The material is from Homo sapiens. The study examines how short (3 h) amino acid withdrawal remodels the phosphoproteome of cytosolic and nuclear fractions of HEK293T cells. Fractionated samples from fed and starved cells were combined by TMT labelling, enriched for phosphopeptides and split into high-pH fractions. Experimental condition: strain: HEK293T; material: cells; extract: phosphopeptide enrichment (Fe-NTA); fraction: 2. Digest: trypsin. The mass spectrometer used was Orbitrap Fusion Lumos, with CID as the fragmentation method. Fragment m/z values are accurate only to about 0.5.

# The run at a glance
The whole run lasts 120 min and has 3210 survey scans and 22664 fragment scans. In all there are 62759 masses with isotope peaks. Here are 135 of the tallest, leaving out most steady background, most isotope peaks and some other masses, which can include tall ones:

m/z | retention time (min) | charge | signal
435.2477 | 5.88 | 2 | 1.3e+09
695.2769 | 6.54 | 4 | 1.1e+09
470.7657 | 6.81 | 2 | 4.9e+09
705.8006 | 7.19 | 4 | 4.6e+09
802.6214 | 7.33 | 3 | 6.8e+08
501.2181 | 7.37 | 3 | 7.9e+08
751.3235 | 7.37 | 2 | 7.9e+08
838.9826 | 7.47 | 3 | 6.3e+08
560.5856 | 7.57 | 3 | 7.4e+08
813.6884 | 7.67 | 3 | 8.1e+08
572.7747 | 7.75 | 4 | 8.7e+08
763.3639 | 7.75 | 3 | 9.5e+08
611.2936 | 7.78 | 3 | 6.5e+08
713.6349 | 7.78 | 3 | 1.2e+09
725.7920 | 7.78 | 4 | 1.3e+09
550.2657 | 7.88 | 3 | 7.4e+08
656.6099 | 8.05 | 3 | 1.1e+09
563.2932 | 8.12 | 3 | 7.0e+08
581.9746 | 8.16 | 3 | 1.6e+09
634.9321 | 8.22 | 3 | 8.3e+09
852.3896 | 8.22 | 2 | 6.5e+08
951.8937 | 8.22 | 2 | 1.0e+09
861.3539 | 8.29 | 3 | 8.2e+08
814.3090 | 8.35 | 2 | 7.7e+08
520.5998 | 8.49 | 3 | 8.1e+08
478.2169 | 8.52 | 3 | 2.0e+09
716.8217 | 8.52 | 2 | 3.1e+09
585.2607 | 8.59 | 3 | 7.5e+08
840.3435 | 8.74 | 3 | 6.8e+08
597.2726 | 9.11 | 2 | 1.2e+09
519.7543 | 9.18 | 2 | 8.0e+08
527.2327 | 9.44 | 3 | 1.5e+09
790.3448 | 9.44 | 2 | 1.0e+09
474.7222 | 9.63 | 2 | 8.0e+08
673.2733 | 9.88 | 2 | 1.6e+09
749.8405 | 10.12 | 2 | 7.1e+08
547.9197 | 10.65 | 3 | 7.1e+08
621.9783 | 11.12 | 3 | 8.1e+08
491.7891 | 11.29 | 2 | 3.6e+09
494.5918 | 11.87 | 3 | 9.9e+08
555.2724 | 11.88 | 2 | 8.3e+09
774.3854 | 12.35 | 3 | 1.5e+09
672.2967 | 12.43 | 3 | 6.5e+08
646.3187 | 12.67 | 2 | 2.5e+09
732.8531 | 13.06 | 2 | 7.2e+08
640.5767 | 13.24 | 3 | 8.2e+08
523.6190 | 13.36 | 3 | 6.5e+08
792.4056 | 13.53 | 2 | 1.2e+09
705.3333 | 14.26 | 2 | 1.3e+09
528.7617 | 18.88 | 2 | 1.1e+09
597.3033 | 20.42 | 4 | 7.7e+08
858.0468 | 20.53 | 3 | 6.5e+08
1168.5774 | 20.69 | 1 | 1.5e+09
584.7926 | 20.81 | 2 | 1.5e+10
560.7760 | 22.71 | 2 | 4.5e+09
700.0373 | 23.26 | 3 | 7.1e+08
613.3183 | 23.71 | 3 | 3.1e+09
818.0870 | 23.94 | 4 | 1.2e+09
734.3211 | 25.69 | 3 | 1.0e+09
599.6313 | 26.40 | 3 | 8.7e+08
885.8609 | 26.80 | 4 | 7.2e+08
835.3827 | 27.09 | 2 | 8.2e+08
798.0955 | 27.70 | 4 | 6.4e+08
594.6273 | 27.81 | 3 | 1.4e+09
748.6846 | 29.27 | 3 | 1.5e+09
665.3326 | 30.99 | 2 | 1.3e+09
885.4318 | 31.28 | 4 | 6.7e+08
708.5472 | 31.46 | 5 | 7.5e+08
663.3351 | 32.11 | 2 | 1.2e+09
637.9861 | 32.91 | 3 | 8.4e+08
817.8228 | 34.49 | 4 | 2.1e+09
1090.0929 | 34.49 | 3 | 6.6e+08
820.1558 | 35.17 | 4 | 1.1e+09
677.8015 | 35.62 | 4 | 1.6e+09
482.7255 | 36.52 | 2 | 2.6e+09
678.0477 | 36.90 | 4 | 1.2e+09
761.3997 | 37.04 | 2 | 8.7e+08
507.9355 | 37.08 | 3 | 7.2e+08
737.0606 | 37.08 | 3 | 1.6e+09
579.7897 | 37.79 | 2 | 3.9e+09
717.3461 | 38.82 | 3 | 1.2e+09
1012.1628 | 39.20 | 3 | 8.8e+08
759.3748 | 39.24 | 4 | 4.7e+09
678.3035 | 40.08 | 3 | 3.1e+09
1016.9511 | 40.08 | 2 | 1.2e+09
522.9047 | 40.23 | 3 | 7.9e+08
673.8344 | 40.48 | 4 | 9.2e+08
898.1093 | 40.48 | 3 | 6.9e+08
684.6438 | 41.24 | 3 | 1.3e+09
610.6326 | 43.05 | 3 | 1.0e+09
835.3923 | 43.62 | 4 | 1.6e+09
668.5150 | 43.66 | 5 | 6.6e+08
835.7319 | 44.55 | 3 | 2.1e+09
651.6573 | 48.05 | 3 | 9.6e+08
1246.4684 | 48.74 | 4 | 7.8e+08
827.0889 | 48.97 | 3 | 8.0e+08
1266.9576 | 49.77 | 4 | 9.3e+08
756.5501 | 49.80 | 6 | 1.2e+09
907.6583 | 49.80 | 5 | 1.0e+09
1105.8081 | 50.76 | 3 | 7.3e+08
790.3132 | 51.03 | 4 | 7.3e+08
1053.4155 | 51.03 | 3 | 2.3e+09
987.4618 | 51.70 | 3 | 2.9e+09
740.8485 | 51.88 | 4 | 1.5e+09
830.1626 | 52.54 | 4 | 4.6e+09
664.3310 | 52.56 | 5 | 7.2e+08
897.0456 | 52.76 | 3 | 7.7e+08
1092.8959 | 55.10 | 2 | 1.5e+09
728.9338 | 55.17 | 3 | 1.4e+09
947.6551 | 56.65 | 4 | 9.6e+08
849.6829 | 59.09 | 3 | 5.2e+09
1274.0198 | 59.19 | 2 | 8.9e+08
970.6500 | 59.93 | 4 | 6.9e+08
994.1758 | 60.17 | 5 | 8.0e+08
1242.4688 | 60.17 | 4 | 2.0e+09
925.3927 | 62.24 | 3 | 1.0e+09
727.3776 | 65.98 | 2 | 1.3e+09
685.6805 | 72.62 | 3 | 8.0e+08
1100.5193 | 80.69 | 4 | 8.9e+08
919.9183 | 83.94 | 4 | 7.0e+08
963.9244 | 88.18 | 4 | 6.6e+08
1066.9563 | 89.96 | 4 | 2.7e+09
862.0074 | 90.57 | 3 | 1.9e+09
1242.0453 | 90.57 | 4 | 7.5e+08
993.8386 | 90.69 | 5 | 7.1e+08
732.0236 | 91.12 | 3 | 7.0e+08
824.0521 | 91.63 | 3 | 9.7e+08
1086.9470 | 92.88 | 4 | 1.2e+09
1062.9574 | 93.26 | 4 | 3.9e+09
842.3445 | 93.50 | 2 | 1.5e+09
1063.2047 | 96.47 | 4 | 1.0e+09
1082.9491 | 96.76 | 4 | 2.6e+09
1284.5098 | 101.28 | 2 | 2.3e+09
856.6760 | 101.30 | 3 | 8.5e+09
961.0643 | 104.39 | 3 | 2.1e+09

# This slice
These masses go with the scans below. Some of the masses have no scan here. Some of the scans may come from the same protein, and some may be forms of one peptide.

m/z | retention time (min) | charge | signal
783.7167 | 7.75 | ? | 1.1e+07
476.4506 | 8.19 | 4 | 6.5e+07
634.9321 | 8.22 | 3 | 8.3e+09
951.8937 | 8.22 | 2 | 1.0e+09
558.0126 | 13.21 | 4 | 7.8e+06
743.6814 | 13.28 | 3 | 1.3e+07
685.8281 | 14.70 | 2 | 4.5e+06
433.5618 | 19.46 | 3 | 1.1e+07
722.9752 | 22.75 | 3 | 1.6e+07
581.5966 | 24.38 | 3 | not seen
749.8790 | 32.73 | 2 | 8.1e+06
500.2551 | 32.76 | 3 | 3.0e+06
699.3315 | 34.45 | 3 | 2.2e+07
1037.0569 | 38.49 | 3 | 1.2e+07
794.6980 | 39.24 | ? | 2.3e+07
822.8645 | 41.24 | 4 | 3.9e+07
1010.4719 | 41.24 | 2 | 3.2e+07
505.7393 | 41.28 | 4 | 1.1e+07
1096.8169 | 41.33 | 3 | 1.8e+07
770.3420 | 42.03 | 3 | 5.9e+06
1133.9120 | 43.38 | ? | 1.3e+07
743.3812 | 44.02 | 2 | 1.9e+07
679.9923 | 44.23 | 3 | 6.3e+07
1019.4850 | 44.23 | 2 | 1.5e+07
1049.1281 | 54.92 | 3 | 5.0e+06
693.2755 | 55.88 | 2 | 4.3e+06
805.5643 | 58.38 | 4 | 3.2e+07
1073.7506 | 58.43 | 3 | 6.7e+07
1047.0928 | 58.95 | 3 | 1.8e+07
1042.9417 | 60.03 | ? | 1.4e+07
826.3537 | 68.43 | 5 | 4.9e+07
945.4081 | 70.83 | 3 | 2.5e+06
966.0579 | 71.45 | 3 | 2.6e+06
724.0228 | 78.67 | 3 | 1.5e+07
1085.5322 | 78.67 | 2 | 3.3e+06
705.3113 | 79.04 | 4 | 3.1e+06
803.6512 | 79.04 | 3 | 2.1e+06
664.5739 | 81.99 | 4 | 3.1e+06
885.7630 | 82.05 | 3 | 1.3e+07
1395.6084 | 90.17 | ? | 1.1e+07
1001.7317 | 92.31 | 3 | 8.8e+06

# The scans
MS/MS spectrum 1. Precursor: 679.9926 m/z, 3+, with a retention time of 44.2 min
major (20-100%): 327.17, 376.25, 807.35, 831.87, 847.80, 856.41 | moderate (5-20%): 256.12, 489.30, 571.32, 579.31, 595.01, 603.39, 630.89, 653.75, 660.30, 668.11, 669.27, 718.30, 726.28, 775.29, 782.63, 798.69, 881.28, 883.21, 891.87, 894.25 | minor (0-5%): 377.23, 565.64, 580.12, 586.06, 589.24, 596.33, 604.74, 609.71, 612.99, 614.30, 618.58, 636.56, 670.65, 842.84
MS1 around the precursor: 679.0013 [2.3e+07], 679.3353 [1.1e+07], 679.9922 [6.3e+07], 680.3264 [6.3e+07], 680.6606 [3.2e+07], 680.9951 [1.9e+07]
First choice: (+42.01)-AAAAPDSRVS(+79.97)EEENLK(+229.16) - probable, 95%
Source protein: RRP15-like protein (RRP15, Q9Y3B9)
Interpreted peaks: y12 2+ (856.41) | b15 2+ (831.87) | y1 (376.25) | b4 (327.17) | b3 (256.12) | y3 (603.39) | y13 2+ (891.87) | b14 2+ (775.29) | y2 (489.30) | b13 2+ (718.30) | y13 3+ (595.01) | b12 2+ (653.75) | b14-H3PO4 2+ (726.28) | b13-H3PO4 2+ (669.27) | y13-H3PO4 2+ (842.84) | b12-H3PO4 2+ (604.74) | y1 M+1 (377.23)

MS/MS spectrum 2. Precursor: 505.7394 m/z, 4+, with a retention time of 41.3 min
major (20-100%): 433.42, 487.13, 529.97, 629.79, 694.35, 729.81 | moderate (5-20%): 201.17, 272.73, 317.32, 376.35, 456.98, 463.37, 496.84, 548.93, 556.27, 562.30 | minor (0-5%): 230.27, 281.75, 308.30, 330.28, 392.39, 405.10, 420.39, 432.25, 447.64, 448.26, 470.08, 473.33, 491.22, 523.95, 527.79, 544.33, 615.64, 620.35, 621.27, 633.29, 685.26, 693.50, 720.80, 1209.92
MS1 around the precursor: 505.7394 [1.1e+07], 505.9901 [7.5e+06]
First choice: (+229.16)-RDS(+79.97)DGVDGFEAEGK(+229.16) - confident, 99%
Source protein: Zinc finger RNA-binding protein (ZFR, Q96KR1)
Interpreted peaks: b10 2+ (694.35) | y2 (433.42) | b11 2+ (729.81) | b9 2+ (629.79) | y1 (376.35) | y3 (562.30) | y4 2+ (317.32) | b8 2+ (556.27) | b11-H2O 2+ (720.80) | a2 (473.33) | y4 (633.29) | y3 2+ (281.75) | b7 2+ (527.79) | y3-H2O (544.33)

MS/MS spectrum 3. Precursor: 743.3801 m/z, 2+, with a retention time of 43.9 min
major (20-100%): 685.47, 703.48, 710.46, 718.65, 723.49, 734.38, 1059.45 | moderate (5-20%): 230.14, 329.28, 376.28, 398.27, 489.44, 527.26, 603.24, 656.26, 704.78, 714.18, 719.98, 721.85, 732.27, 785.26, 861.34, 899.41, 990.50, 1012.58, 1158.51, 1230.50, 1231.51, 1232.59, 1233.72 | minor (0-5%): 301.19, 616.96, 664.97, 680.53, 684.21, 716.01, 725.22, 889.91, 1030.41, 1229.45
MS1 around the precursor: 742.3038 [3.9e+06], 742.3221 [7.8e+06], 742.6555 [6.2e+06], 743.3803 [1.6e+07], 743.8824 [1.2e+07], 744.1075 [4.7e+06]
Compared with scan 1, this peptide measures about 552.21 Da lighter. The peaks in common include scan 1's y1, y2 and y3.
First choice: (+229.16)-VS(+79.97)EEENLK(+229.16) - confident, 99%
Source protein: RRP15-like protein (RRP15, Q9Y3B9)
Interpreted peaks: precursor-H2O 2+ (734.38) | y7-H3PO4 (1059.45) | y1 (376.28) | y4 (732.27) | y3 (603.24) | y6 (990.50) | y5 (861.34) | b7-H3PO4 (1012.58) | b1 (329.28) | b4-H3PO4 (656.26) | b2-H3PO4 (398.27) | b3-H3PO4 (527.26) | y2 (489.44) | b5-H3PO4 (785.26) | b6-H3PO4 (899.41) | a1 (301.19)

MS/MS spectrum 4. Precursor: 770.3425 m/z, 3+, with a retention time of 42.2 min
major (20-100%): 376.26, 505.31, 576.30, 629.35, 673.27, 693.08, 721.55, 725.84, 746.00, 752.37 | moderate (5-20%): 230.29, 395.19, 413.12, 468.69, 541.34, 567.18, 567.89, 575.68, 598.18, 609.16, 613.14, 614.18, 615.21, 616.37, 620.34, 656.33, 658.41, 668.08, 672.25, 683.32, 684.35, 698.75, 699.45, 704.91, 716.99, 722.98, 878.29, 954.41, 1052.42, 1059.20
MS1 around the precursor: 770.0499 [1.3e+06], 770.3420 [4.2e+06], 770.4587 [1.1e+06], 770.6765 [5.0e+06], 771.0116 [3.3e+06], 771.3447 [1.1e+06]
First choice: (+229.16)-LAGGQTS(+79.97)QPTT(+79.97)PLTS(+79.97)PQR - unlikely, 25% or (+229.16)-LAGGQT(+79.97)SQPTT(+79.97)PLTS(+79.97)PQR - unlikely, 25% or (+229.16)-LAGGQTS(+79.97)QPT(+79.97)TPLTS(+79.97)PQR - unlikely, 5% or (+229.16)-LAGGQT(+79.97)SQPT(+79.97)TPLTS(+79.97)PQR - unlikely, 5%
Source protein: Ubiquitin conjugation factor E4 B (UBE4B, O95155), if the peptide is right
Interpreted peaks (first sequence): y10 2+ (629.35) | y11 2+ (693.08) | b8-H3PO4 (954.41) | y7 (878.29) | b8 (1052.42) | y10-H2O 2+ (620.34) | b5 (656.33) | b9 2+ (575.68) | y4 (567.18) | y11-H2O 2+ (684.35) | y6-H3PO4 (683.32)

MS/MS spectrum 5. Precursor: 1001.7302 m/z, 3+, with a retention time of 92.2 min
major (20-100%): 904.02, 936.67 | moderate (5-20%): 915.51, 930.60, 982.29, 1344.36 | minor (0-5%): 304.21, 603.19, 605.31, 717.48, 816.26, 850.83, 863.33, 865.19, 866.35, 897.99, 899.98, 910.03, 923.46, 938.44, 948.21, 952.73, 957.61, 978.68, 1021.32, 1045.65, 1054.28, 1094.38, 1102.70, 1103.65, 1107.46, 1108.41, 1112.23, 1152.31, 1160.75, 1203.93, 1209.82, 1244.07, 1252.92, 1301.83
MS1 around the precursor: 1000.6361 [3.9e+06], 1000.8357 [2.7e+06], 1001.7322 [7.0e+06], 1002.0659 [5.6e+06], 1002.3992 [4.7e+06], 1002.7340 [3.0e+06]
First choice: (+229.16)-LFDEEEDS(+79.97)S(+79.97)EK(+229.16)LFDDS(+79.97)DER - confident, 98%
Source protein: 17S U2 SnRNP complex component HTATSF1 (HTATSF1, O43719)
Interpreted peaks: b11-H3PO4 2+ (915.51) | b17-H3PO4 2+ (1301.83) | b13 2+ (1094.38) | b3 (605.31) | y6 (816.26) | b7 (1107.46) | b15-H3PO4 2+ (1160.75) | b14 2+ (1152.31) | b15 2+ (1209.82) | y5-H3PO4 (603.19) | b13-H3PO4 2+ (1045.65) | y9 2+ (717.48) | b7 M+1 (1108.41) | y12-H3PO4 2+ (899.98) | b5 (863.33) | b16-H3PO4 2+ (1244.07) | y2 (304.21)

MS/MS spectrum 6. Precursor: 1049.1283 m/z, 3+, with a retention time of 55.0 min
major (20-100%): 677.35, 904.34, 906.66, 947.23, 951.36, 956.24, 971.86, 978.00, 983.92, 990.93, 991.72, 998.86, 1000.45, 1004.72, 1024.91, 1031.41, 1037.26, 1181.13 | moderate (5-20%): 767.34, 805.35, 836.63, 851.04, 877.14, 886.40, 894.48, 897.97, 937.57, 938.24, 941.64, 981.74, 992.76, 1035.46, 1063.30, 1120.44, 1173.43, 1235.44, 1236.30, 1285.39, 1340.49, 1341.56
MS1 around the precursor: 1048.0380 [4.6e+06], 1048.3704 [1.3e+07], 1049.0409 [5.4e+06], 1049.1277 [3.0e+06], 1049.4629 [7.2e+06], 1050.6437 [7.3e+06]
First choice: (+229.16)-SQSSEGVSS(+79.97)LSSS(+79.97)PSNSLETQSQSLSR - unlikely, 15% or (+229.16)-S(+79.97)QSSEGVSSLSSS(+79.97)PSNSLETQSQSLSR - unlikely, 10% or (+229.16)-SQSSEGVSSLS(+79.97)SS(+79.97)PSNSLETQSQSLSR - unlikely, 10% or (+229.16)-SQS(+79.97)SEGVSSLSSS(+79.97)PSNSLETQSQSLSR - unlikely, 5%
Source protein: Ubiquitin conjugation factor E4 B (UBE4B, O95155), if the peptide is right
Interpreted peaks (first sequence): b16-H2O 2+ (947.23) | y8 (906.66) | b16 2+ (956.24) | b7 (904.34) | y6 (677.35) | y14 2+ (767.34) | y15 2+ (851.04) | y9 (1035.46) | y17 2+ (938.24) | y7 or b6 (805.35) | y16 2+ (894.48) | b21 2+ or y11 (1235.44) | b19 2+ (1120.44)

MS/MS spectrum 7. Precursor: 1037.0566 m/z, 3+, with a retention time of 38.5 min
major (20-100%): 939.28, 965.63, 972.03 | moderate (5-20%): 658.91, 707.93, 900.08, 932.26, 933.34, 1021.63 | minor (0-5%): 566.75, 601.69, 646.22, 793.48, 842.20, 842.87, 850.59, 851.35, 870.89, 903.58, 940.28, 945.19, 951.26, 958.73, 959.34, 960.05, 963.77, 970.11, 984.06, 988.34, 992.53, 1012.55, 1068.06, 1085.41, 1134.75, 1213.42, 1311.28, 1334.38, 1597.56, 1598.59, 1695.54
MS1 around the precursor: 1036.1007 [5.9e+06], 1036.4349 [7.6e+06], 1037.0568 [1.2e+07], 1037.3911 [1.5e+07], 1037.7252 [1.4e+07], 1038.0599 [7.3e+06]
First choice: (+229.16)-DWDK(+229.16)ES(+79.97)DGPDDSRPES(+79.97)ASDS(+79.97)DT - unlikely, 20% or (+229.16)-DWDK(+229.16)ES(+79.97)DGPDDSRPESAS(+79.97)DS(+79.97)DT - unlikely, 15% or (+229.16)-DWDK(+229.16)ES(+79.97)DGPDDSRPES(+79.97)AS(+79.97)DSDT - unlikely, 15% or (+229.16)-DWDK(+229.16)ES(+79.97)DGPDDSRPESASDS(+79.97)DT(+79.97) - unlikely, 10%
Source protein: RRP15-like protein (RRP15, Q9Y3B9), if the peptide is right
Interpreted peaks (first sequence): b13-H3PO4 2+ (972.03) | b11 2+ (900.08) | b7-H3PO4 2+ (658.91) | b7 2+ (707.93) | b13 2+ (1021.63) | b11-H3PO4 2+ (851.35) | y11-H3PO4 (1213.42) | b15 2+ (1134.75) | b3 (646.22) | b19-H3PO4 3+ (870.89) | b19 3+ (903.58) | y7 (842.20) | y15-H3PO4 (1597.56) | y15-H3PO4 M+1 (1598.59) | y9-H3PO4 (970.11) | y15 (1695.54) | b13-H2O 2+ (1012.55) | y11 (1311.28) | y21-H3PO4 2+ (1334.38) | b10-H3PO4 2+ (793.48)

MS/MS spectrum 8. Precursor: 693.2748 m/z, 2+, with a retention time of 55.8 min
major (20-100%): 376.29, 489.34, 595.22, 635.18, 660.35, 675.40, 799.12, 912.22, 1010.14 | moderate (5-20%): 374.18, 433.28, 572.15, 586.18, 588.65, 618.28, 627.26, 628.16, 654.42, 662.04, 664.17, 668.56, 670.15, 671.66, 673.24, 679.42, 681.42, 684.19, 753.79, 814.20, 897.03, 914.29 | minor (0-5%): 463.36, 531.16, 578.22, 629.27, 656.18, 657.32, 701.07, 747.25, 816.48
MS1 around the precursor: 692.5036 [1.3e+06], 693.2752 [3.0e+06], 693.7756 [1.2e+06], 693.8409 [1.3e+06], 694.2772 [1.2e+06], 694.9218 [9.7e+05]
First choice: (+42.01)-S(+79.97)DFS(+79.97)EELK(+229.16) - confident, 99%
Source protein: TATA box-binding protein-associated factor RNA polymerase I subunit A (TAF1A, Q15573)
Interpreted peaks: y1 (376.29) | y2 (489.34) | b6-H3PO4 (799.12) | b7 (1010.14) | b7-H3PO4 (912.22) | precursor-H2O 2+ (684.19) | y3 (618.28) | b6 (897.03) | b5-H3PO4 (670.15) | y5 (914.29) | y7 2+ (588.65) | y4 (747.25) | y5-H3PO4 (816.48) | y6 2+ (531.16)

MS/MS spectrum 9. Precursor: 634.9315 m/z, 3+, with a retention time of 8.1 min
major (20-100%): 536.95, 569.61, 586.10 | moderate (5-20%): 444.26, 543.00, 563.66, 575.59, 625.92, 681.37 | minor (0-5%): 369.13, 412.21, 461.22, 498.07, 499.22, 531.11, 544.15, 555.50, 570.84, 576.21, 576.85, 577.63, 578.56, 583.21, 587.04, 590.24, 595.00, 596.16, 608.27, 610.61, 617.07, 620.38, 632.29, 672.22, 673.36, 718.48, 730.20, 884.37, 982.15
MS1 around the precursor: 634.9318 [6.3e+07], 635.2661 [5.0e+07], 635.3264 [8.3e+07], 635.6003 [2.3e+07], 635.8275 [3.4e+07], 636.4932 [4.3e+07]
First choice: (+229.16)-VDGPRS(+79.97)PS(+79.97)YGRS(+79.97)R - probable, 85% or (+229.16)-VDGPRS(+79.97)PS(+79.97)Y(+79.97)GRSR - unlikely, 5%
Source protein: Serine/arginine-rich splicing factor 1 (SRSF1, Q07955)
Interpreted peaks (first sequence): y8 2+ (575.59) | b2 (444.26) | y11-H3PO4 2+ (681.37) | b9-H3PO4 2+ (625.92) | y11 2+ (730.20) | y4 (555.50) | b6-H3PO4 2+ (412.21)

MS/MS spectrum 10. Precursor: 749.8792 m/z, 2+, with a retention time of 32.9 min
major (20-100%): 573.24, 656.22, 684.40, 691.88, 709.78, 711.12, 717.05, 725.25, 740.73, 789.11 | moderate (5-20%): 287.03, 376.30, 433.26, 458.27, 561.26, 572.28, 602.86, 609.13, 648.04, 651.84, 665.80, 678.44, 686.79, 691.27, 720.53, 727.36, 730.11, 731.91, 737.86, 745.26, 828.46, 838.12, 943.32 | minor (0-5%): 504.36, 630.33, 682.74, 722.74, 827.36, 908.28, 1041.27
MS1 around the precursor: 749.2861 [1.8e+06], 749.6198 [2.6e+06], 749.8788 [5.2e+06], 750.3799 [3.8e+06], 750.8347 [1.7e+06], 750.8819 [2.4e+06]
First choice: (+229.16)-LDDT(+79.97)PSGAGK(+229.16) - probable, 95% or (+229.16)-LDDTPS(+79.97)GAGK(+229.16) - unlikely, 5%
Source protein: Chromobox protein homolog 8 (CBX8, Q9HC52)
Interpreted peaks (first sequence): b4-H3PO4 (656.22) | b3 (573.24) | precursor-H2O 2+ (740.73) | y6 (745.26) | y6-H2O (727.36) | b2 (458.27) | y4 (561.26) | y7-H3PO4 (828.46) | y1 (376.30) | y2 (433.26) | y8-H3PO4 (943.32) | y3 (504.36) | y7-H2O (908.28) | y5-H2O (630.33) | y8 (1041.27)

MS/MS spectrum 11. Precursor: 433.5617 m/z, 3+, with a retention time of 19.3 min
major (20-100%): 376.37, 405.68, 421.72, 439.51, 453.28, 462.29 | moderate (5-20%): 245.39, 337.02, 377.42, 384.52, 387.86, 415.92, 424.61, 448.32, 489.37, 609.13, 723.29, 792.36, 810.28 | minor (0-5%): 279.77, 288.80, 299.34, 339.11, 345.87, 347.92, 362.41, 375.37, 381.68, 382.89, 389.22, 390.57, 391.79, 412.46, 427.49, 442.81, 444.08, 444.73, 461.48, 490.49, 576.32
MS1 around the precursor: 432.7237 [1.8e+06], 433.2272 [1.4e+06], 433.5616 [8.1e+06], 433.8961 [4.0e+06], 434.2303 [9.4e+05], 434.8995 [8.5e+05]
First choice: (+229.16)-S(+79.97)PDNSIK(+229.16) - possible, 60%
Source protein: REST corepressor 1 (RCOR1, Q9UKL0), if the peptide is right
Interpreted peaks: y1 (376.37) | b6 2+ (462.29) | b6-H2O 2+ (453.28) | b5 2+ (405.68) | y2 (489.37) | b5 (810.28) | b5-H2O (792.36) | b4 (723.29) | y1 M+1 (377.42) | y3 (576.32) | y4 2+ (345.87) | y2 M+1 (490.49)

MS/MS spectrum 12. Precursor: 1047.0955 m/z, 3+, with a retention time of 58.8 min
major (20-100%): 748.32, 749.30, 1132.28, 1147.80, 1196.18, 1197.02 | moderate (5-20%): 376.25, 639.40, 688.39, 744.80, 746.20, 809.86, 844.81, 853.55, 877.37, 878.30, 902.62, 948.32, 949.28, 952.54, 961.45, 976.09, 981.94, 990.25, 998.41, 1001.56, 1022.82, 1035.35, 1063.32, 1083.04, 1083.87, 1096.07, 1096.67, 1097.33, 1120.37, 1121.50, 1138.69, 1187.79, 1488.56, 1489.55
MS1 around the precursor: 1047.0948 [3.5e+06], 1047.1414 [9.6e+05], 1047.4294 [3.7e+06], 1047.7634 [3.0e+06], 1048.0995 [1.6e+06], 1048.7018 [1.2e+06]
First choice: (+229.16)-DHFYS(+79.97)DDDAIEADSEGDAEPC(+57.02)DK(+229.16) - confident, 98%
Source protein: RRP15-like protein (RRP15, Q9Y3B9)
Interpreted peaks: y4 (748.32) | b19-H3PO4 2+ (1147.80) | y4 M+1 (749.30) | b20-H3PO4 2+ or b19 2+ (1196.18) | b18 2+ (1132.28) | y5 (877.37) | b13 2+ (902.62) | y6 (948.32) | b17 2+ (1096.67) | y8 (1120.37) | b15-H3PO4 2+ (961.45) | b9 2+ (688.39) | b15-H2O 2+ (1001.56) | b10 (1488.56) | b18-H3PO4 2+ (1083.04) | b10 M+1 (1489.55) | y1 (376.25) | y16 2+ (976.09) | y8 M+1 (1121.50) | b13-H3PO4 2+ (853.55) | y5 M+1 (878.30) | b9-H3PO4 2+ (639.40) | b12 2+ (844.81) | b10 2+ (744.80) | y7 (1063.32) | b16-H3PO4 2+ (990.25)

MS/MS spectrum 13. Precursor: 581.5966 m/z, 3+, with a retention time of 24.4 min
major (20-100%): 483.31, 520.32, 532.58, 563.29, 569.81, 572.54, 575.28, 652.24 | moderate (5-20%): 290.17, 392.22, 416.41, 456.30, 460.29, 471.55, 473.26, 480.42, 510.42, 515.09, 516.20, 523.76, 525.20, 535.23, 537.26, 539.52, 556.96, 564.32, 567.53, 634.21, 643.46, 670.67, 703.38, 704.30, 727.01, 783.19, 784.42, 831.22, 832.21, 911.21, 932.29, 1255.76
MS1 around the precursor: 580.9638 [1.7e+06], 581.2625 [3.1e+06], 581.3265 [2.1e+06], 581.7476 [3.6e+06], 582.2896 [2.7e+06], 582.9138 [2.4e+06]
First choice: (+229.16)-S(+79.97)PSAMQQQDGLDR as its M+1 isotope - probable, 95%
Source protein: TBC1 domain family member 4 (TBC1D4, O60343)
Interpreted peaks: b3-H2O (563.29) | b3-H3PO4 (483.31) | y5 (575.28) | b4 (652.24) | b7 2+ (520.32) | y6 (703.38) | b5 (783.19) | y8 2+ (480.42) | y7 (831.22) | b6 2+ (456.30) | y4 (460.29) | y7 2+ (416.41) | b4-H2O (634.21) | y7 M+1 (832.21) | b5 2+ (392.22) | b6 (911.21) | b11 2+ (727.01) | b10 2+ (670.67) | b3-H2O M+1 (564.32) | y6 M+1 (704.30) | y2 (290.17) | b8-H3PO4 2+ (535.23)

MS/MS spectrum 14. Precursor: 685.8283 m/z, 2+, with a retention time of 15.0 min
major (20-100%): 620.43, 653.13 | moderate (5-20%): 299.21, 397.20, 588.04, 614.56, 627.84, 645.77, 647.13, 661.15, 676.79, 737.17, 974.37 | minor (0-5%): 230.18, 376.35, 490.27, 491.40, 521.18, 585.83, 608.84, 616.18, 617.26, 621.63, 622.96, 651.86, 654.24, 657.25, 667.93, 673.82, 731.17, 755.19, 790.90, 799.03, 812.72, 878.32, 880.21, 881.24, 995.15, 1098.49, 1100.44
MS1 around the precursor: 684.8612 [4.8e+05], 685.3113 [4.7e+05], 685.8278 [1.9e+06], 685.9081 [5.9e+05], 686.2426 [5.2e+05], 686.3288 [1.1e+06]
First choice: (+229.16)-S(+79.97)PQDLASTSR - likely, 70%
Source protein: Chromobox protein homolog 8 (CBX8, Q9HC52), if the peptide is right
Interpreted peaks: y9 (974.37) | precursor-H2O 2+ (676.79) | b1 (397.20) | b4 (737.17) | y6-H2O (616.18) | b9-H3PO4 (1098.49) | y7-H2O (731.17) | y5 (521.18)

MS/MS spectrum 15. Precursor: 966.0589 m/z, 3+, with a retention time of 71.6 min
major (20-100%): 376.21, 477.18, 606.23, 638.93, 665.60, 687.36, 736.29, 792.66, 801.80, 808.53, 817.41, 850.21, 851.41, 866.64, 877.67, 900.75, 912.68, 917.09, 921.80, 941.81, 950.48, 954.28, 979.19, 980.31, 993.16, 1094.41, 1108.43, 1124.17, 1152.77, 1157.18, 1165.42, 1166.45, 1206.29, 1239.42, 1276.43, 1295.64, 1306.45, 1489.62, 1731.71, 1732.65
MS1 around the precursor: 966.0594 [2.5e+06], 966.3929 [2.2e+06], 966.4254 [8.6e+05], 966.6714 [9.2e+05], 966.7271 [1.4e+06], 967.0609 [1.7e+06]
First choice: (+229.16)-STSGNDDSTS(+79.97)LDLEWEDEEGMNR - possible, 45% or (+229.16)-STS(+79.97)GNDDSTSLDLEWEDEEGMNR - unlikely, 15% or (+229.16)-STSGNDDS(+79.97)TSLDLEWEDEEGMNR - unlikely, 10% or (+229.16)-S(+79.97)TSGNDDSTSLDLEWEDEEGMNR - unlikely, 5%
Source protein: AP-1 complex-associated regulatory protein (AP1AR, Q63HQ0), if the peptide is right
Interpreted peaks (first sequence): y9 (1165.42) | y9 M+1 (1166.45) | b14 2+ (866.64) | y7 (850.21) | b14-H3PO4 2+ (817.41) | y4 (477.18) | y8 (979.19) | y5 (606.23) | b14 (1731.71) | y8 M+1 (980.31) | b21-H2O 2+ (1295.64) | b14 M+1 (1732.65) | b13 2+ (801.80) | y10-H2O (1276.43) | b15-H2O 2+ (950.48) | b11-H3PO4 2+ (638.93) | b12-H2O 2+ (736.29) | b13-H2O 2+ (792.66) | b20 2+ (1239.42) | b9 (1094.41) | b12 (1489.62)

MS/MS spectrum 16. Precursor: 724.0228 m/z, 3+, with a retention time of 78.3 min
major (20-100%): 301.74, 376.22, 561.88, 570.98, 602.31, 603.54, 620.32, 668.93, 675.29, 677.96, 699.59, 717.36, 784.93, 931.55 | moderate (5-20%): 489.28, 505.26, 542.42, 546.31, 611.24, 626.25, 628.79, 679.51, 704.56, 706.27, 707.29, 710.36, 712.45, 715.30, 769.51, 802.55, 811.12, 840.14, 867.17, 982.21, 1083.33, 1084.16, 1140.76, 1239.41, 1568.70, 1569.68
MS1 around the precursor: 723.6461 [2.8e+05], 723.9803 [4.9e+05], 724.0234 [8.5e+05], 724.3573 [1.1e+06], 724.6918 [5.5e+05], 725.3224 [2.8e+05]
First choice: (+229.16)-EVS(+79.97)IEDTGVDVDPEK(+229.16) - confident, 99%
Source protein: Cytoskeleton-associated protein 2 (CKAP2, Q8WWK9)
Interpreted peaks: y3 (602.31) | b9 2+ (620.32) | y4 (717.36) | y3 2+ (301.74) | b10 2+ (677.96) | b12 2+ (784.93) | y1 (376.22) | b8-H2O 2+ (561.88) | b10-H2O 2+ (668.93) | b8 2+ (570.98) | y6 (931.55) | b10-H3PO4 2+ (628.79) | b7 (1083.33) | b12 (1568.70) | b7 2+ (542.42) | b5-H3PO4 (769.51) | a4 (710.36) | b12 M+1 (1569.68) | y2 (505.26) | b7 M+1 (1084.16) | b9-H2O 2+ (611.24) | b9 (1239.41)

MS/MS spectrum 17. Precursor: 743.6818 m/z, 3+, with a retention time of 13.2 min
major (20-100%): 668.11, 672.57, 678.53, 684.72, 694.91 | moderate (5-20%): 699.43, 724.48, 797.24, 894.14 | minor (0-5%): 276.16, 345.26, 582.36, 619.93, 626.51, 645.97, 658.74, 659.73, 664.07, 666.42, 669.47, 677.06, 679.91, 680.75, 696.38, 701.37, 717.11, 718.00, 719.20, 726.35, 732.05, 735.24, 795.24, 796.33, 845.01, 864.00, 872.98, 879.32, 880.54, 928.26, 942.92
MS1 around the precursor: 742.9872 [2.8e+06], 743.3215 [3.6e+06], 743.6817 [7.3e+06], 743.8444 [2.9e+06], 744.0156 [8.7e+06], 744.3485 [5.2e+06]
First choice: (+229.16)-DPTHDVK(+229.16)T(+79.97)PNT(+79.97)ETR - probable, 90% or (+229.16)-DPTHDVK(+229.16)T(+79.97)PNTET(+79.97)R - unlikely, 10%
Source protein: Cytoskeleton-associated protein 2 (CKAP2, Q8WWK9)
Interpreted peaks (first sequence): y8 2+ or b8-H3PO4 2+ (668.11) | y6-H3PO4 (699.43) | y6 (797.24) | b5 (795.24) | b7 2+ (626.51) | b1 (345.26) | y9 2+ (718.00) | b12-H3PO4 2+ (928.26) | b5 M+1 (796.33) | y13 2+ (942.92) | b11-H3PO4 2+ (864.00) | y2 (276.16) | y10-H3PO4 2+ (726.35)

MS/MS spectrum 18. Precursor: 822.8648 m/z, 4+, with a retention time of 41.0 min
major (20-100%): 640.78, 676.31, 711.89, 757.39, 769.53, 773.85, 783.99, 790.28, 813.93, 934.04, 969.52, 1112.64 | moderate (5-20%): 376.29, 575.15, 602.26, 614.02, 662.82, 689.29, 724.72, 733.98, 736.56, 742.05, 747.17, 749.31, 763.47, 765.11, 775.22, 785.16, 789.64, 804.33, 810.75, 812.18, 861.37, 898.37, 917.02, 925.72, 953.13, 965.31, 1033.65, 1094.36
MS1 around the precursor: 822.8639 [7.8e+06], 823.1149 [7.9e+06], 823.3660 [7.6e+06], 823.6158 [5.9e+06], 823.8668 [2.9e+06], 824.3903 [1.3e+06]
First choice: (+229.16)-TEDGGEFEEGASENNAK(+229.16)ES(+79.97)S(+79.97)PEK(+229.16) - confident, 99%
Source protein: 17S U2 SnRNP complex component HTATSF1 (HTATSF1, O43719)
Interpreted peaks: b16 2+ (934.04) | b13 2+ (783.99) | y12 2+ (969.52) | y7 2+ (711.89) | b17 2+ (1112.64) | a6 (790.28) | b11 2+ (676.31) | b7 (965.31) | y10 2+ or y18-H2O 3+ (861.37) | b3 (575.15) | b5 or y14 3+ (689.29) | y3 (602.26) | y14 2+ (1033.65) | y9 2+ (804.33) | b13-H2O 2+ or y16 3+ (775.22) | b15 2+ (898.37) | y7-H3PO4 2+ (662.82) | y1 (376.29) | b8 (1094.36)

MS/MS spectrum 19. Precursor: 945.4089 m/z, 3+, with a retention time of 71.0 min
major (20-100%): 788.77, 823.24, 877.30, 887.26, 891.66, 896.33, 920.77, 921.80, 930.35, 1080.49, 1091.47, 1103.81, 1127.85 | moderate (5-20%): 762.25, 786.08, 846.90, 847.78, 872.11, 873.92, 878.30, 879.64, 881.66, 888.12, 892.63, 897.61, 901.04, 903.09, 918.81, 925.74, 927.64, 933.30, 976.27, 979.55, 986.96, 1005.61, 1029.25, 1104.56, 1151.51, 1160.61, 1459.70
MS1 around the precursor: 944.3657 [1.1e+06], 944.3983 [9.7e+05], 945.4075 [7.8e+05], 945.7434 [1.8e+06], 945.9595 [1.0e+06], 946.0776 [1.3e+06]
First choice: (+229.16)-SMSQVDVDS(+79.97)GIENMEVDENDRR - probable, 90%
Source protein: Ubiquitin conjugation factor E4 B (UBE4B, O95155)
Interpreted peaks: b6 (877.30) | y15 2+ or y16-H3PO4 2+ (930.35) | y15-H2O 2+ (920.77) | b8 (1091.47) | y14-H3PO4 2+ (823.24) | y13 2+ (788.77) | y14 2+ (872.11) | y16 2+ (979.55) | b7 (976.27) | b6 M+1 (878.30) | b5 (762.25)

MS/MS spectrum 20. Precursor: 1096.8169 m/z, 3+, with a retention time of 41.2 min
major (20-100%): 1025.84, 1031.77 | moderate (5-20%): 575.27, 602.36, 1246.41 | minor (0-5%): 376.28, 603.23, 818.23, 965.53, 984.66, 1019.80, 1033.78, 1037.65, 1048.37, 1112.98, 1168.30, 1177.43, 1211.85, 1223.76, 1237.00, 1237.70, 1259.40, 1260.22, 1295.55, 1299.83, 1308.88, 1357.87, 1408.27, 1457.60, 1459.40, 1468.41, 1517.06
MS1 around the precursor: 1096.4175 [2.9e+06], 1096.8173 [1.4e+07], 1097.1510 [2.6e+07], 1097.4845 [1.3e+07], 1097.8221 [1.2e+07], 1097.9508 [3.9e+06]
First choice: (+229.16)-TEDGGEFEEGASENNAK(+229.16)ES(+79.97)S(+79.97)PEK(+229.16) - possible, 45% or (+229.16)-TEDGGEFEEGAS(+79.97)ENNAK(+229.16)ESS(+79.97)PEK(+229.16) - possible, 40% or (+229.16)-TEDGGEFEEGAS(+79.97)ENNAK(+229.16)ES(+79.97)SPEK(+229.16) - unlikely, 5%
Source protein: 17S U2 SnRNP complex component HTATSF1 (HTATSF1, O43719)
Interpreted peaks (first sequence): y3 (602.36) | b3 (575.27) | b18 2+ (1177.43) | b19-H3PO4 2+ (1211.85) | y20-H3PO4 2+ (1308.88) | y20 2+ (1357.87) | y6-NH3 (1048.37) | b22-H3PO4 2+ (1408.27) | y1 (376.28) | y3 M+1 (603.23)

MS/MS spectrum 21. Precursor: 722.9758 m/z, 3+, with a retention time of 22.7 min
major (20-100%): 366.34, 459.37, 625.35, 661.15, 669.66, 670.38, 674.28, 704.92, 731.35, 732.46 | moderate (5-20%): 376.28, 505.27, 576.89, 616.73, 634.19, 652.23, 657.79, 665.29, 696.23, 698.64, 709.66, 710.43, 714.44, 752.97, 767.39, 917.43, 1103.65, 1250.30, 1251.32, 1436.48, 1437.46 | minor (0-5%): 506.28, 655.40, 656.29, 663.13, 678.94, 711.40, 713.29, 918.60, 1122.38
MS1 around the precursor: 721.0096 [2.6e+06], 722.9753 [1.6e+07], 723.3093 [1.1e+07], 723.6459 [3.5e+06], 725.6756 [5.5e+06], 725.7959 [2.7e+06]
First choice: none found

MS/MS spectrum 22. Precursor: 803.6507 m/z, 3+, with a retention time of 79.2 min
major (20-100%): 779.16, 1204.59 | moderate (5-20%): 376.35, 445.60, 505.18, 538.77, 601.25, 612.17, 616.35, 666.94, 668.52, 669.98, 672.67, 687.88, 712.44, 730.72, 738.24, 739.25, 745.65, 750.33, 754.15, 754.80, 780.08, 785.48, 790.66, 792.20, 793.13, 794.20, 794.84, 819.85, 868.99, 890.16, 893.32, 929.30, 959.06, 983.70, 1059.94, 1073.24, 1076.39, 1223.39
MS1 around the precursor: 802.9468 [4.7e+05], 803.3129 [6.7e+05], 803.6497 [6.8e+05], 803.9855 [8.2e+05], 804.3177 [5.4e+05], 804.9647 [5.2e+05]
First choice: (+229.16)-DDDDSIADFLNS(+79.97)DEEEDR - probable, 90%
Source protein: Zinc finger HIT domain-containing protein 3 (ZNHIT3, Q15649)
Interpreted peaks: b8 (1076.39) | b6 (890.16) | y10 2+ (666.94) | y8 (1073.24) | b9 2+ (612.17) | y15-H3PO4 2+ (868.99) | b8 2+ (538.77) | y6 (792.20) | b9 (1223.39) | y7 (959.06)

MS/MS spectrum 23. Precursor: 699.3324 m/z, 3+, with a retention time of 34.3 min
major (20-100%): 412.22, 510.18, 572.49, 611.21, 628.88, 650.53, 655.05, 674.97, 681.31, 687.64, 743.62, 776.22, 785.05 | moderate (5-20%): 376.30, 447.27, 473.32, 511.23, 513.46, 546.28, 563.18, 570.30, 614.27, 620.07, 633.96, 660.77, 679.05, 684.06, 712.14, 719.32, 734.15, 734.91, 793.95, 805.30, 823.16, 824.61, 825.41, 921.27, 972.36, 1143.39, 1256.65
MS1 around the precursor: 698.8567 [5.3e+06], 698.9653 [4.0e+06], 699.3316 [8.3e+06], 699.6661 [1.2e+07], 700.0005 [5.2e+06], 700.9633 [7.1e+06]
First choice: (+229.16)-VQAEDEANGLQTTPAS(+79.97)R - probable, 90%
Source protein: CAP-Gly domain-containing linker protein 1 (CLIP1, P30622)
Interpreted peaks: y14 2+ (785.05) | b12 2+ (743.62) | b9 2+ (572.49) | y4 (510.18) | b10 2+ (628.88) | y5 (611.21) | y4-H3PO4 (412.22) | y6-H3PO4 (614.27) | y6 (712.14) | b11-H2O 2+ (684.06) | y7-NH3 (823.16) | y4 M+1 (511.23) | b13 2+ (793.95) | b7 (972.36) | b9 (1143.39) | b10-H2O 2+ (620.07) | b10 (1256.65)

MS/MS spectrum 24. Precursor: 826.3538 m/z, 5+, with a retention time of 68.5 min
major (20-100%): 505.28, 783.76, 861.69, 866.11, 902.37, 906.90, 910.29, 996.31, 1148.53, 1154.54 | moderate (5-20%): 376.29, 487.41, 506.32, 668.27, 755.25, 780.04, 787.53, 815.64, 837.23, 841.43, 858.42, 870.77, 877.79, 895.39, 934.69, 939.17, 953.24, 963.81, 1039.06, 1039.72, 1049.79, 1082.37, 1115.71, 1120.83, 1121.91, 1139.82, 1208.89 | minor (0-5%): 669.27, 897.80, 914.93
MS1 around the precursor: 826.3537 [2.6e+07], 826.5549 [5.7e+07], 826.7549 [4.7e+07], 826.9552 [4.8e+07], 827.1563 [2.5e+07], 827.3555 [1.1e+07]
First choice: (+229.16)-VLDEEGS(+79.97)EREFDEDS(+79.97)DEK(+229.16)EEEEDTYEK(+229.16) - possible, 45% or (+229.16)-VLDEEGS(+79.97)EREFDEDSDEK(+229.16)EEEEDT(+79.97)YEK(+229.16) - unlikely, 35% or (+229.16)-VLDEEGSEREFDEDS(+79.97)DEK(+229.16)EEEEDT(+79.97)YEK(+229.16) - unlikely, 10%
Source protein: 17S U2 SnRNP complex component HTATSF1 (HTATSF1, O43719)
Interpreted peaks (first sequence): y23 3+ (1148.53) | y2 (505.28) | b24 3+ (1154.54) | b20 3+ or y6-NH3 (996.31) | b18 3+ (910.29) | b22 3+ (1082.37) | y1 (376.29) | y3 (668.27) | y2 M+1 (506.32) | b19 3+ (953.24) | b12 2+ (858.42) | a5 (787.53) | y2-H2O (487.41) | b5 (815.64) | y23-H3PO4 3+ (1115.71) | y3 M+1 (669.27)

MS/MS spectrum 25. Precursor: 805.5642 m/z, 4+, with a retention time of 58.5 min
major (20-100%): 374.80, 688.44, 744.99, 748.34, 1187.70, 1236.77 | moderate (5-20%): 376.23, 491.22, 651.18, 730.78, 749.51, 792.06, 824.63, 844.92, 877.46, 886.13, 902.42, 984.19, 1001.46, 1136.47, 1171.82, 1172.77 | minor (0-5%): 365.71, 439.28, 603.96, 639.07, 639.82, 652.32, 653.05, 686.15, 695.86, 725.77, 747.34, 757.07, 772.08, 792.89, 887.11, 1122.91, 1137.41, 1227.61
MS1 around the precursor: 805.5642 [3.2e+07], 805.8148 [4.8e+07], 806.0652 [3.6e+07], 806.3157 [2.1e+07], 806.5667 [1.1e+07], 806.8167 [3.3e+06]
Compared with scan 12, the neutral mass is about 79.96 Da heavier. Shared peaks include scan 12's b9 2+, b10 2+, b12 2+, b13 2+, y1, y4 and y5. Shifted by that mass, divided by the ion's charge: scan 12's b17 2+ to 1136.47, b18 2+ to 1171.82.
First choice: (+229.16)-DHFYS(+79.97)DDDAIEADS(+79.97)EGDAEPC(+57.02)DK(+229.16) - probable, 95%
Source protein: RRP15-like protein (RRP15, Q9Y3B9)
Interpreted peaks: b19 2+ (1236.77) | y4 2+ (374.80) | y4 (748.34) | b10 2+ (744.99) | b9 2+ (688.44) | b19-H3PO4 2+ (1187.70) | y4 M+1 (749.51) | b12 2+ (844.92) | y1 (376.23) | y3 (651.18) | b18 2+ (1171.82) | b17 2+ (1136.47) | y2 (491.22) | b15-H3PO4 2+ (1001.46) | b13 2+ (902.42) | y5 (877.46) | y3 M+1 (652.32) | b10-H3PO4 2+ (695.86) | b18-H3PO4 2+ (1122.91) | y5 2+ (439.28) | b8-H3PO4 2+ (603.96) | b9-H3PO4 2+ (639.07)

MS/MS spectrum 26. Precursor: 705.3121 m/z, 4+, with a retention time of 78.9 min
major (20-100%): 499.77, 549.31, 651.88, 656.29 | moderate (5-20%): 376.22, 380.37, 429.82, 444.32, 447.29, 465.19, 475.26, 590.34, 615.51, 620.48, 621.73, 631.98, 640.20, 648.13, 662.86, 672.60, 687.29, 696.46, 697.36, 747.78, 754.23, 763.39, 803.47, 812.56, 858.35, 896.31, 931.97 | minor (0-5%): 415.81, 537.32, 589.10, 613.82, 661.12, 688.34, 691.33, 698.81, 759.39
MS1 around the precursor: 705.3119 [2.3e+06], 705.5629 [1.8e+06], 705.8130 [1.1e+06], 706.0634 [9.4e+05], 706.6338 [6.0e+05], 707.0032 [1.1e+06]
First choice: (+229.16)-HTFSGVAS(+79.97)VES(+79.97)SS(+79.97)GEAFHVGK(+229.16) - possible, 40% or (+229.16)-HTFSGVAS(+79.97)VESS(+79.97)S(+79.97)GEAFHVGK(+229.16) - unlikely, 30% or (+229.16)-HTFSGVAS(+79.97)VES(+79.97)S(+79.97)SGEAFHVGK(+229.16) - unlikely, 25%
Source protein: Alpha-2-HS-glycoprotein (AHSG, P12763, Bos taurus), a common contaminant
Interpreted peaks (first sequence): b8-H3PO4 2+ (499.77) | y12-H2O 2+ (803.47) | y16 3+ (687.29) | b10 2+ (662.86) | b6 2+ (429.82) | b7 2+ (465.19) | y15-H3PO4 2+ (931.97) | y12 2+ (812.56) | y14-H3PO4 2+ (896.31) | y11 2+ (747.78) | y1 (376.22) | b6 (858.35) | y6 2+ (444.32) | b5 (759.39) | y8 2+ (537.32) | b10-H3PO4 2+ (613.82) | y11-H3PO4 2+ (698.81)

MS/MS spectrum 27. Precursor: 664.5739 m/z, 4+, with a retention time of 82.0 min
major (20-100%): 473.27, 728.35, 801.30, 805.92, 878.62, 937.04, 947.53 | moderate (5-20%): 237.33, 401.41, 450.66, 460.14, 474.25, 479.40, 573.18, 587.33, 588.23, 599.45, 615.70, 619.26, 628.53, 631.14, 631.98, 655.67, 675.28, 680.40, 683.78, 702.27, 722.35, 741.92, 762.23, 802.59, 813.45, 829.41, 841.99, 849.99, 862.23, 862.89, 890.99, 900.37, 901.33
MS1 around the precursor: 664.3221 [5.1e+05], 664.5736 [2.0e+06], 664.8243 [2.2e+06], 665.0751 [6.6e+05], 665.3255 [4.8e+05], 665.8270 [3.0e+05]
First choice: (+229.16)-EDVEVVGGS(+79.97)DGEGAIGLSSDPK(+229.16) - confident, 99%
Source protein: Anaphase-promoting complex subunit CDC26 (CDC26, Q8NHZ8)
Interpreted peaks: y2 (473.27) | y16 2+ (878.62) | b5 (801.30) | b14 2+ (805.92) | b17 2+ (947.53) | b6 (900.37) | y15 2+ (849.99) | b6 2+ (450.66) | b15 2+ (862.23) | b16 2+ (890.99) | y3 (588.23) | b4 (702.27) | y10 2+ (587.33) | y2 2+ (237.33) | y12 2+ (680.40) | b16-H3PO4 2+ (841.99) | y16-H3PO4 2+ (829.41) | b3 (573.18) | b6 M+1 (901.33) | b15-H3PO4 2+ (813.45) | b12 2+ (741.92) | y5 (762.23) | y4 (675.28)

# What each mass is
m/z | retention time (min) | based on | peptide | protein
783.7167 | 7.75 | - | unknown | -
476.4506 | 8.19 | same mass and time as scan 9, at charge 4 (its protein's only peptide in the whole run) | (+229.16)-VDGPRS(+79.97)PS(+79.97)YGRS(+79.97)R (site uncertain) | SRSF1 (rests on one peptide)
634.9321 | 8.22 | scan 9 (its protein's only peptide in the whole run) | (+229.16)-VDGPRS(+79.97)PS(+79.97)YGRS(+79.97)R (site uncertain) | SRSF1 (rests on one peptide)
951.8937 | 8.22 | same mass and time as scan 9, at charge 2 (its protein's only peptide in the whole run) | (+229.16)-VDGPRS(+79.97)PS(+79.97)YGRS(+79.97)R (site uncertain) | SRSF1 (rests on one peptide)
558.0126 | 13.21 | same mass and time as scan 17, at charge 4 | (+229.16)-DPTHDVK(+229.16)T(+79.97)PNT(+79.97)ETR (site uncertain) | CKAP2
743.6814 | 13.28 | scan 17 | (+229.16)-DPTHDVK(+229.16)T(+79.97)PNT(+79.97)ETR (site uncertain) | CKAP2
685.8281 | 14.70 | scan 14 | (+229.16)-S(+79.97)PQDLASTSR (uncertain) | CBX8, if the peptide is right
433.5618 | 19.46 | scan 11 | (+229.16)-S(+79.97)PDNSIK(+229.16) (uncertain) | RCOR1, if the peptide is right
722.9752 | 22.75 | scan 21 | unknown | -
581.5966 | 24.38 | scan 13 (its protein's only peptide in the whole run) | (+229.16)-S(+79.97)PSAMQQQDGLDR as its M+1 isotope | TBC1D4 (rests on one peptide)
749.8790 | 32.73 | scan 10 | (+229.16)-LDDT(+79.97)PSGAGK(+229.16) (site uncertain) | CBX8
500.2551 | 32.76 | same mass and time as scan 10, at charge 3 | (+229.16)-LDDT(+79.97)PSGAGK(+229.16) (site uncertain) | CBX8
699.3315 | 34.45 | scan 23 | (+229.16)-VQAEDEANGLQTTPAS(+79.97)R | CLIP1
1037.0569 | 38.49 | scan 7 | (+229.16)-DWDK(+229.16)ES(+79.97)DGPDDSRPES(+79.97)ASDS(+79.97)DT (only a guess) | RRP15, if the peptide is right
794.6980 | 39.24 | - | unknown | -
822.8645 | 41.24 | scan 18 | (+229.16)-TEDGGEFEEGASENNAK(+229.16)ES(+79.97)S(+79.97)PEK(+229.16) | HTATSF1
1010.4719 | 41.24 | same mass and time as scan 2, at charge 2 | (+229.16)-RDS(+79.97)DGVDGFEAEGK(+229.16) | ZFR
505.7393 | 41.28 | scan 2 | (+229.16)-RDS(+79.97)DGVDGFEAEGK(+229.16) | ZFR
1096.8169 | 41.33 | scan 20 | (+229.16)-TEDGGEFEEGASENNAK(+229.16)ES(+79.97)S(+79.97)PEK(+229.16) (site uncertain) | HTATSF1
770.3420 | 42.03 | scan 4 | (+229.16)-LAGGQTS(+79.97)QPTT(+79.97)PLTS(+79.97)PQR (only a guess) | UBE4B, if the peptide is right
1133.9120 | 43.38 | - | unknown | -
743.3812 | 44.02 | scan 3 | (+229.16)-VS(+79.97)EEENLK(+229.16) | RRP15
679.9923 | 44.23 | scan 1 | (+42.01)-AAAAPDSRVS(+79.97)EEENLK(+229.16) | RRP15
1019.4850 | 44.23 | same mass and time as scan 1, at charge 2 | (+42.01)-AAAAPDSRVS(+79.97)EEENLK(+229.16) | RRP15
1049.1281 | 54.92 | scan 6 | (+229.16)-SQSSEGVSS(+79.97)LSSS(+79.97)PSNSLETQSQSLSR (only a guess) | UBE4B, if the peptide is right
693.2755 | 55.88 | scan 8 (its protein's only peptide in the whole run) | (+42.01)-S(+79.97)DFS(+79.97)EELK(+229.16) | TAF1A (rests on one peptide)
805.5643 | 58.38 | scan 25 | (+229.16)-DHFYS(+79.97)DDDAIEADS(+79.97)EGDAEPC(+57.02)DK(+229.16) | RRP15
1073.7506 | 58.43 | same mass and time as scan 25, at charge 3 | (+229.16)-DHFYS(+79.97)DDDAIEADS(+79.97)EGDAEPC(+57.02)DK(+229.16) | RRP15
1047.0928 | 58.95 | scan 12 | (+229.16)-DHFYS(+79.97)DDDAIEADSEGDAEPC(+57.02)DK(+229.16) | RRP15
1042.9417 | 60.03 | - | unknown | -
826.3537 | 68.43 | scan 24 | (+229.16)-VLDEEGS(+79.97)EREFDEDS(+79.97)DEK(+229.16)EEEEDTYEK(+229.16) (site uncertain) | HTATSF1
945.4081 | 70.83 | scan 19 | (+229.16)-SMSQVDVDS(+79.97)GIENMEVDENDRR | UBE4B
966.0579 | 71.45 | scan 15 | (+229.16)-STSGNDDSTS(+79.97)LDLEWEDEEGMNR (only a guess) | AP1AR, if the peptide is right
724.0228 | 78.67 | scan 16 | (+229.16)-EVS(+79.97)IEDTGVDVDPEK(+229.16) | CKAP2
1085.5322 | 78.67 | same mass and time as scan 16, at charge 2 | (+229.16)-EVS(+79.97)IEDTGVDVDPEK(+229.16) | CKAP2
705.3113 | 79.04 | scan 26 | (+229.16)-HTFSGVAS(+79.97)VES(+79.97)SS(+79.97)GEAFHVGK(+229.16) (site uncertain) | AHSG of Bos taurus, a contaminant
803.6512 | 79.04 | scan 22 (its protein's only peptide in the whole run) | (+229.16)-DDDDSIADFLNS(+79.97)DEEEDR | ZNHIT3 (rests on one peptide)
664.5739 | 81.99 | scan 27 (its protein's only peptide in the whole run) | (+229.16)-EDVEVVGGS(+79.97)DGEGAIGLSSDPK(+229.16) | CDC26 (rests on one peptide)
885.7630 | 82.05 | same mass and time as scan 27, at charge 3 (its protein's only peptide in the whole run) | (+229.16)-EDVEVVGGS(+79.97)DGEGAIGLSSDPK(+229.16) | CDC26 (rests on one peptide)
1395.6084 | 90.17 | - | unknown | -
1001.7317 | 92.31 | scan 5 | (+229.16)-LFDEEEDS(+79.97)S(+79.97)EK(+229.16)LFDDS(+79.97)DER | HTATSF1

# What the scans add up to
- Scans 1, 3, 12 and 25: 3 peptides of RRP15-like protein (RRP15, Q9Y3B9). These scans cover residues 2-17 and 54-76 of its 282 residues. Scan 7 may belong here too.
- Scans 5, 18, 20 and 24: 3 peptides of 17S U2 SnRNP complex component HTATSF1 (HTATSF1, O43719). These scans cover residues 434-456, 610-636 and 706-724 of its 755 residues.
- Scans 16 and 17: 2 peptides of Cytoskeleton-associated protein 2 (CKAP2, Q8WWK9). These scans cover residues 532-546 and 572-585 of its 683 residues.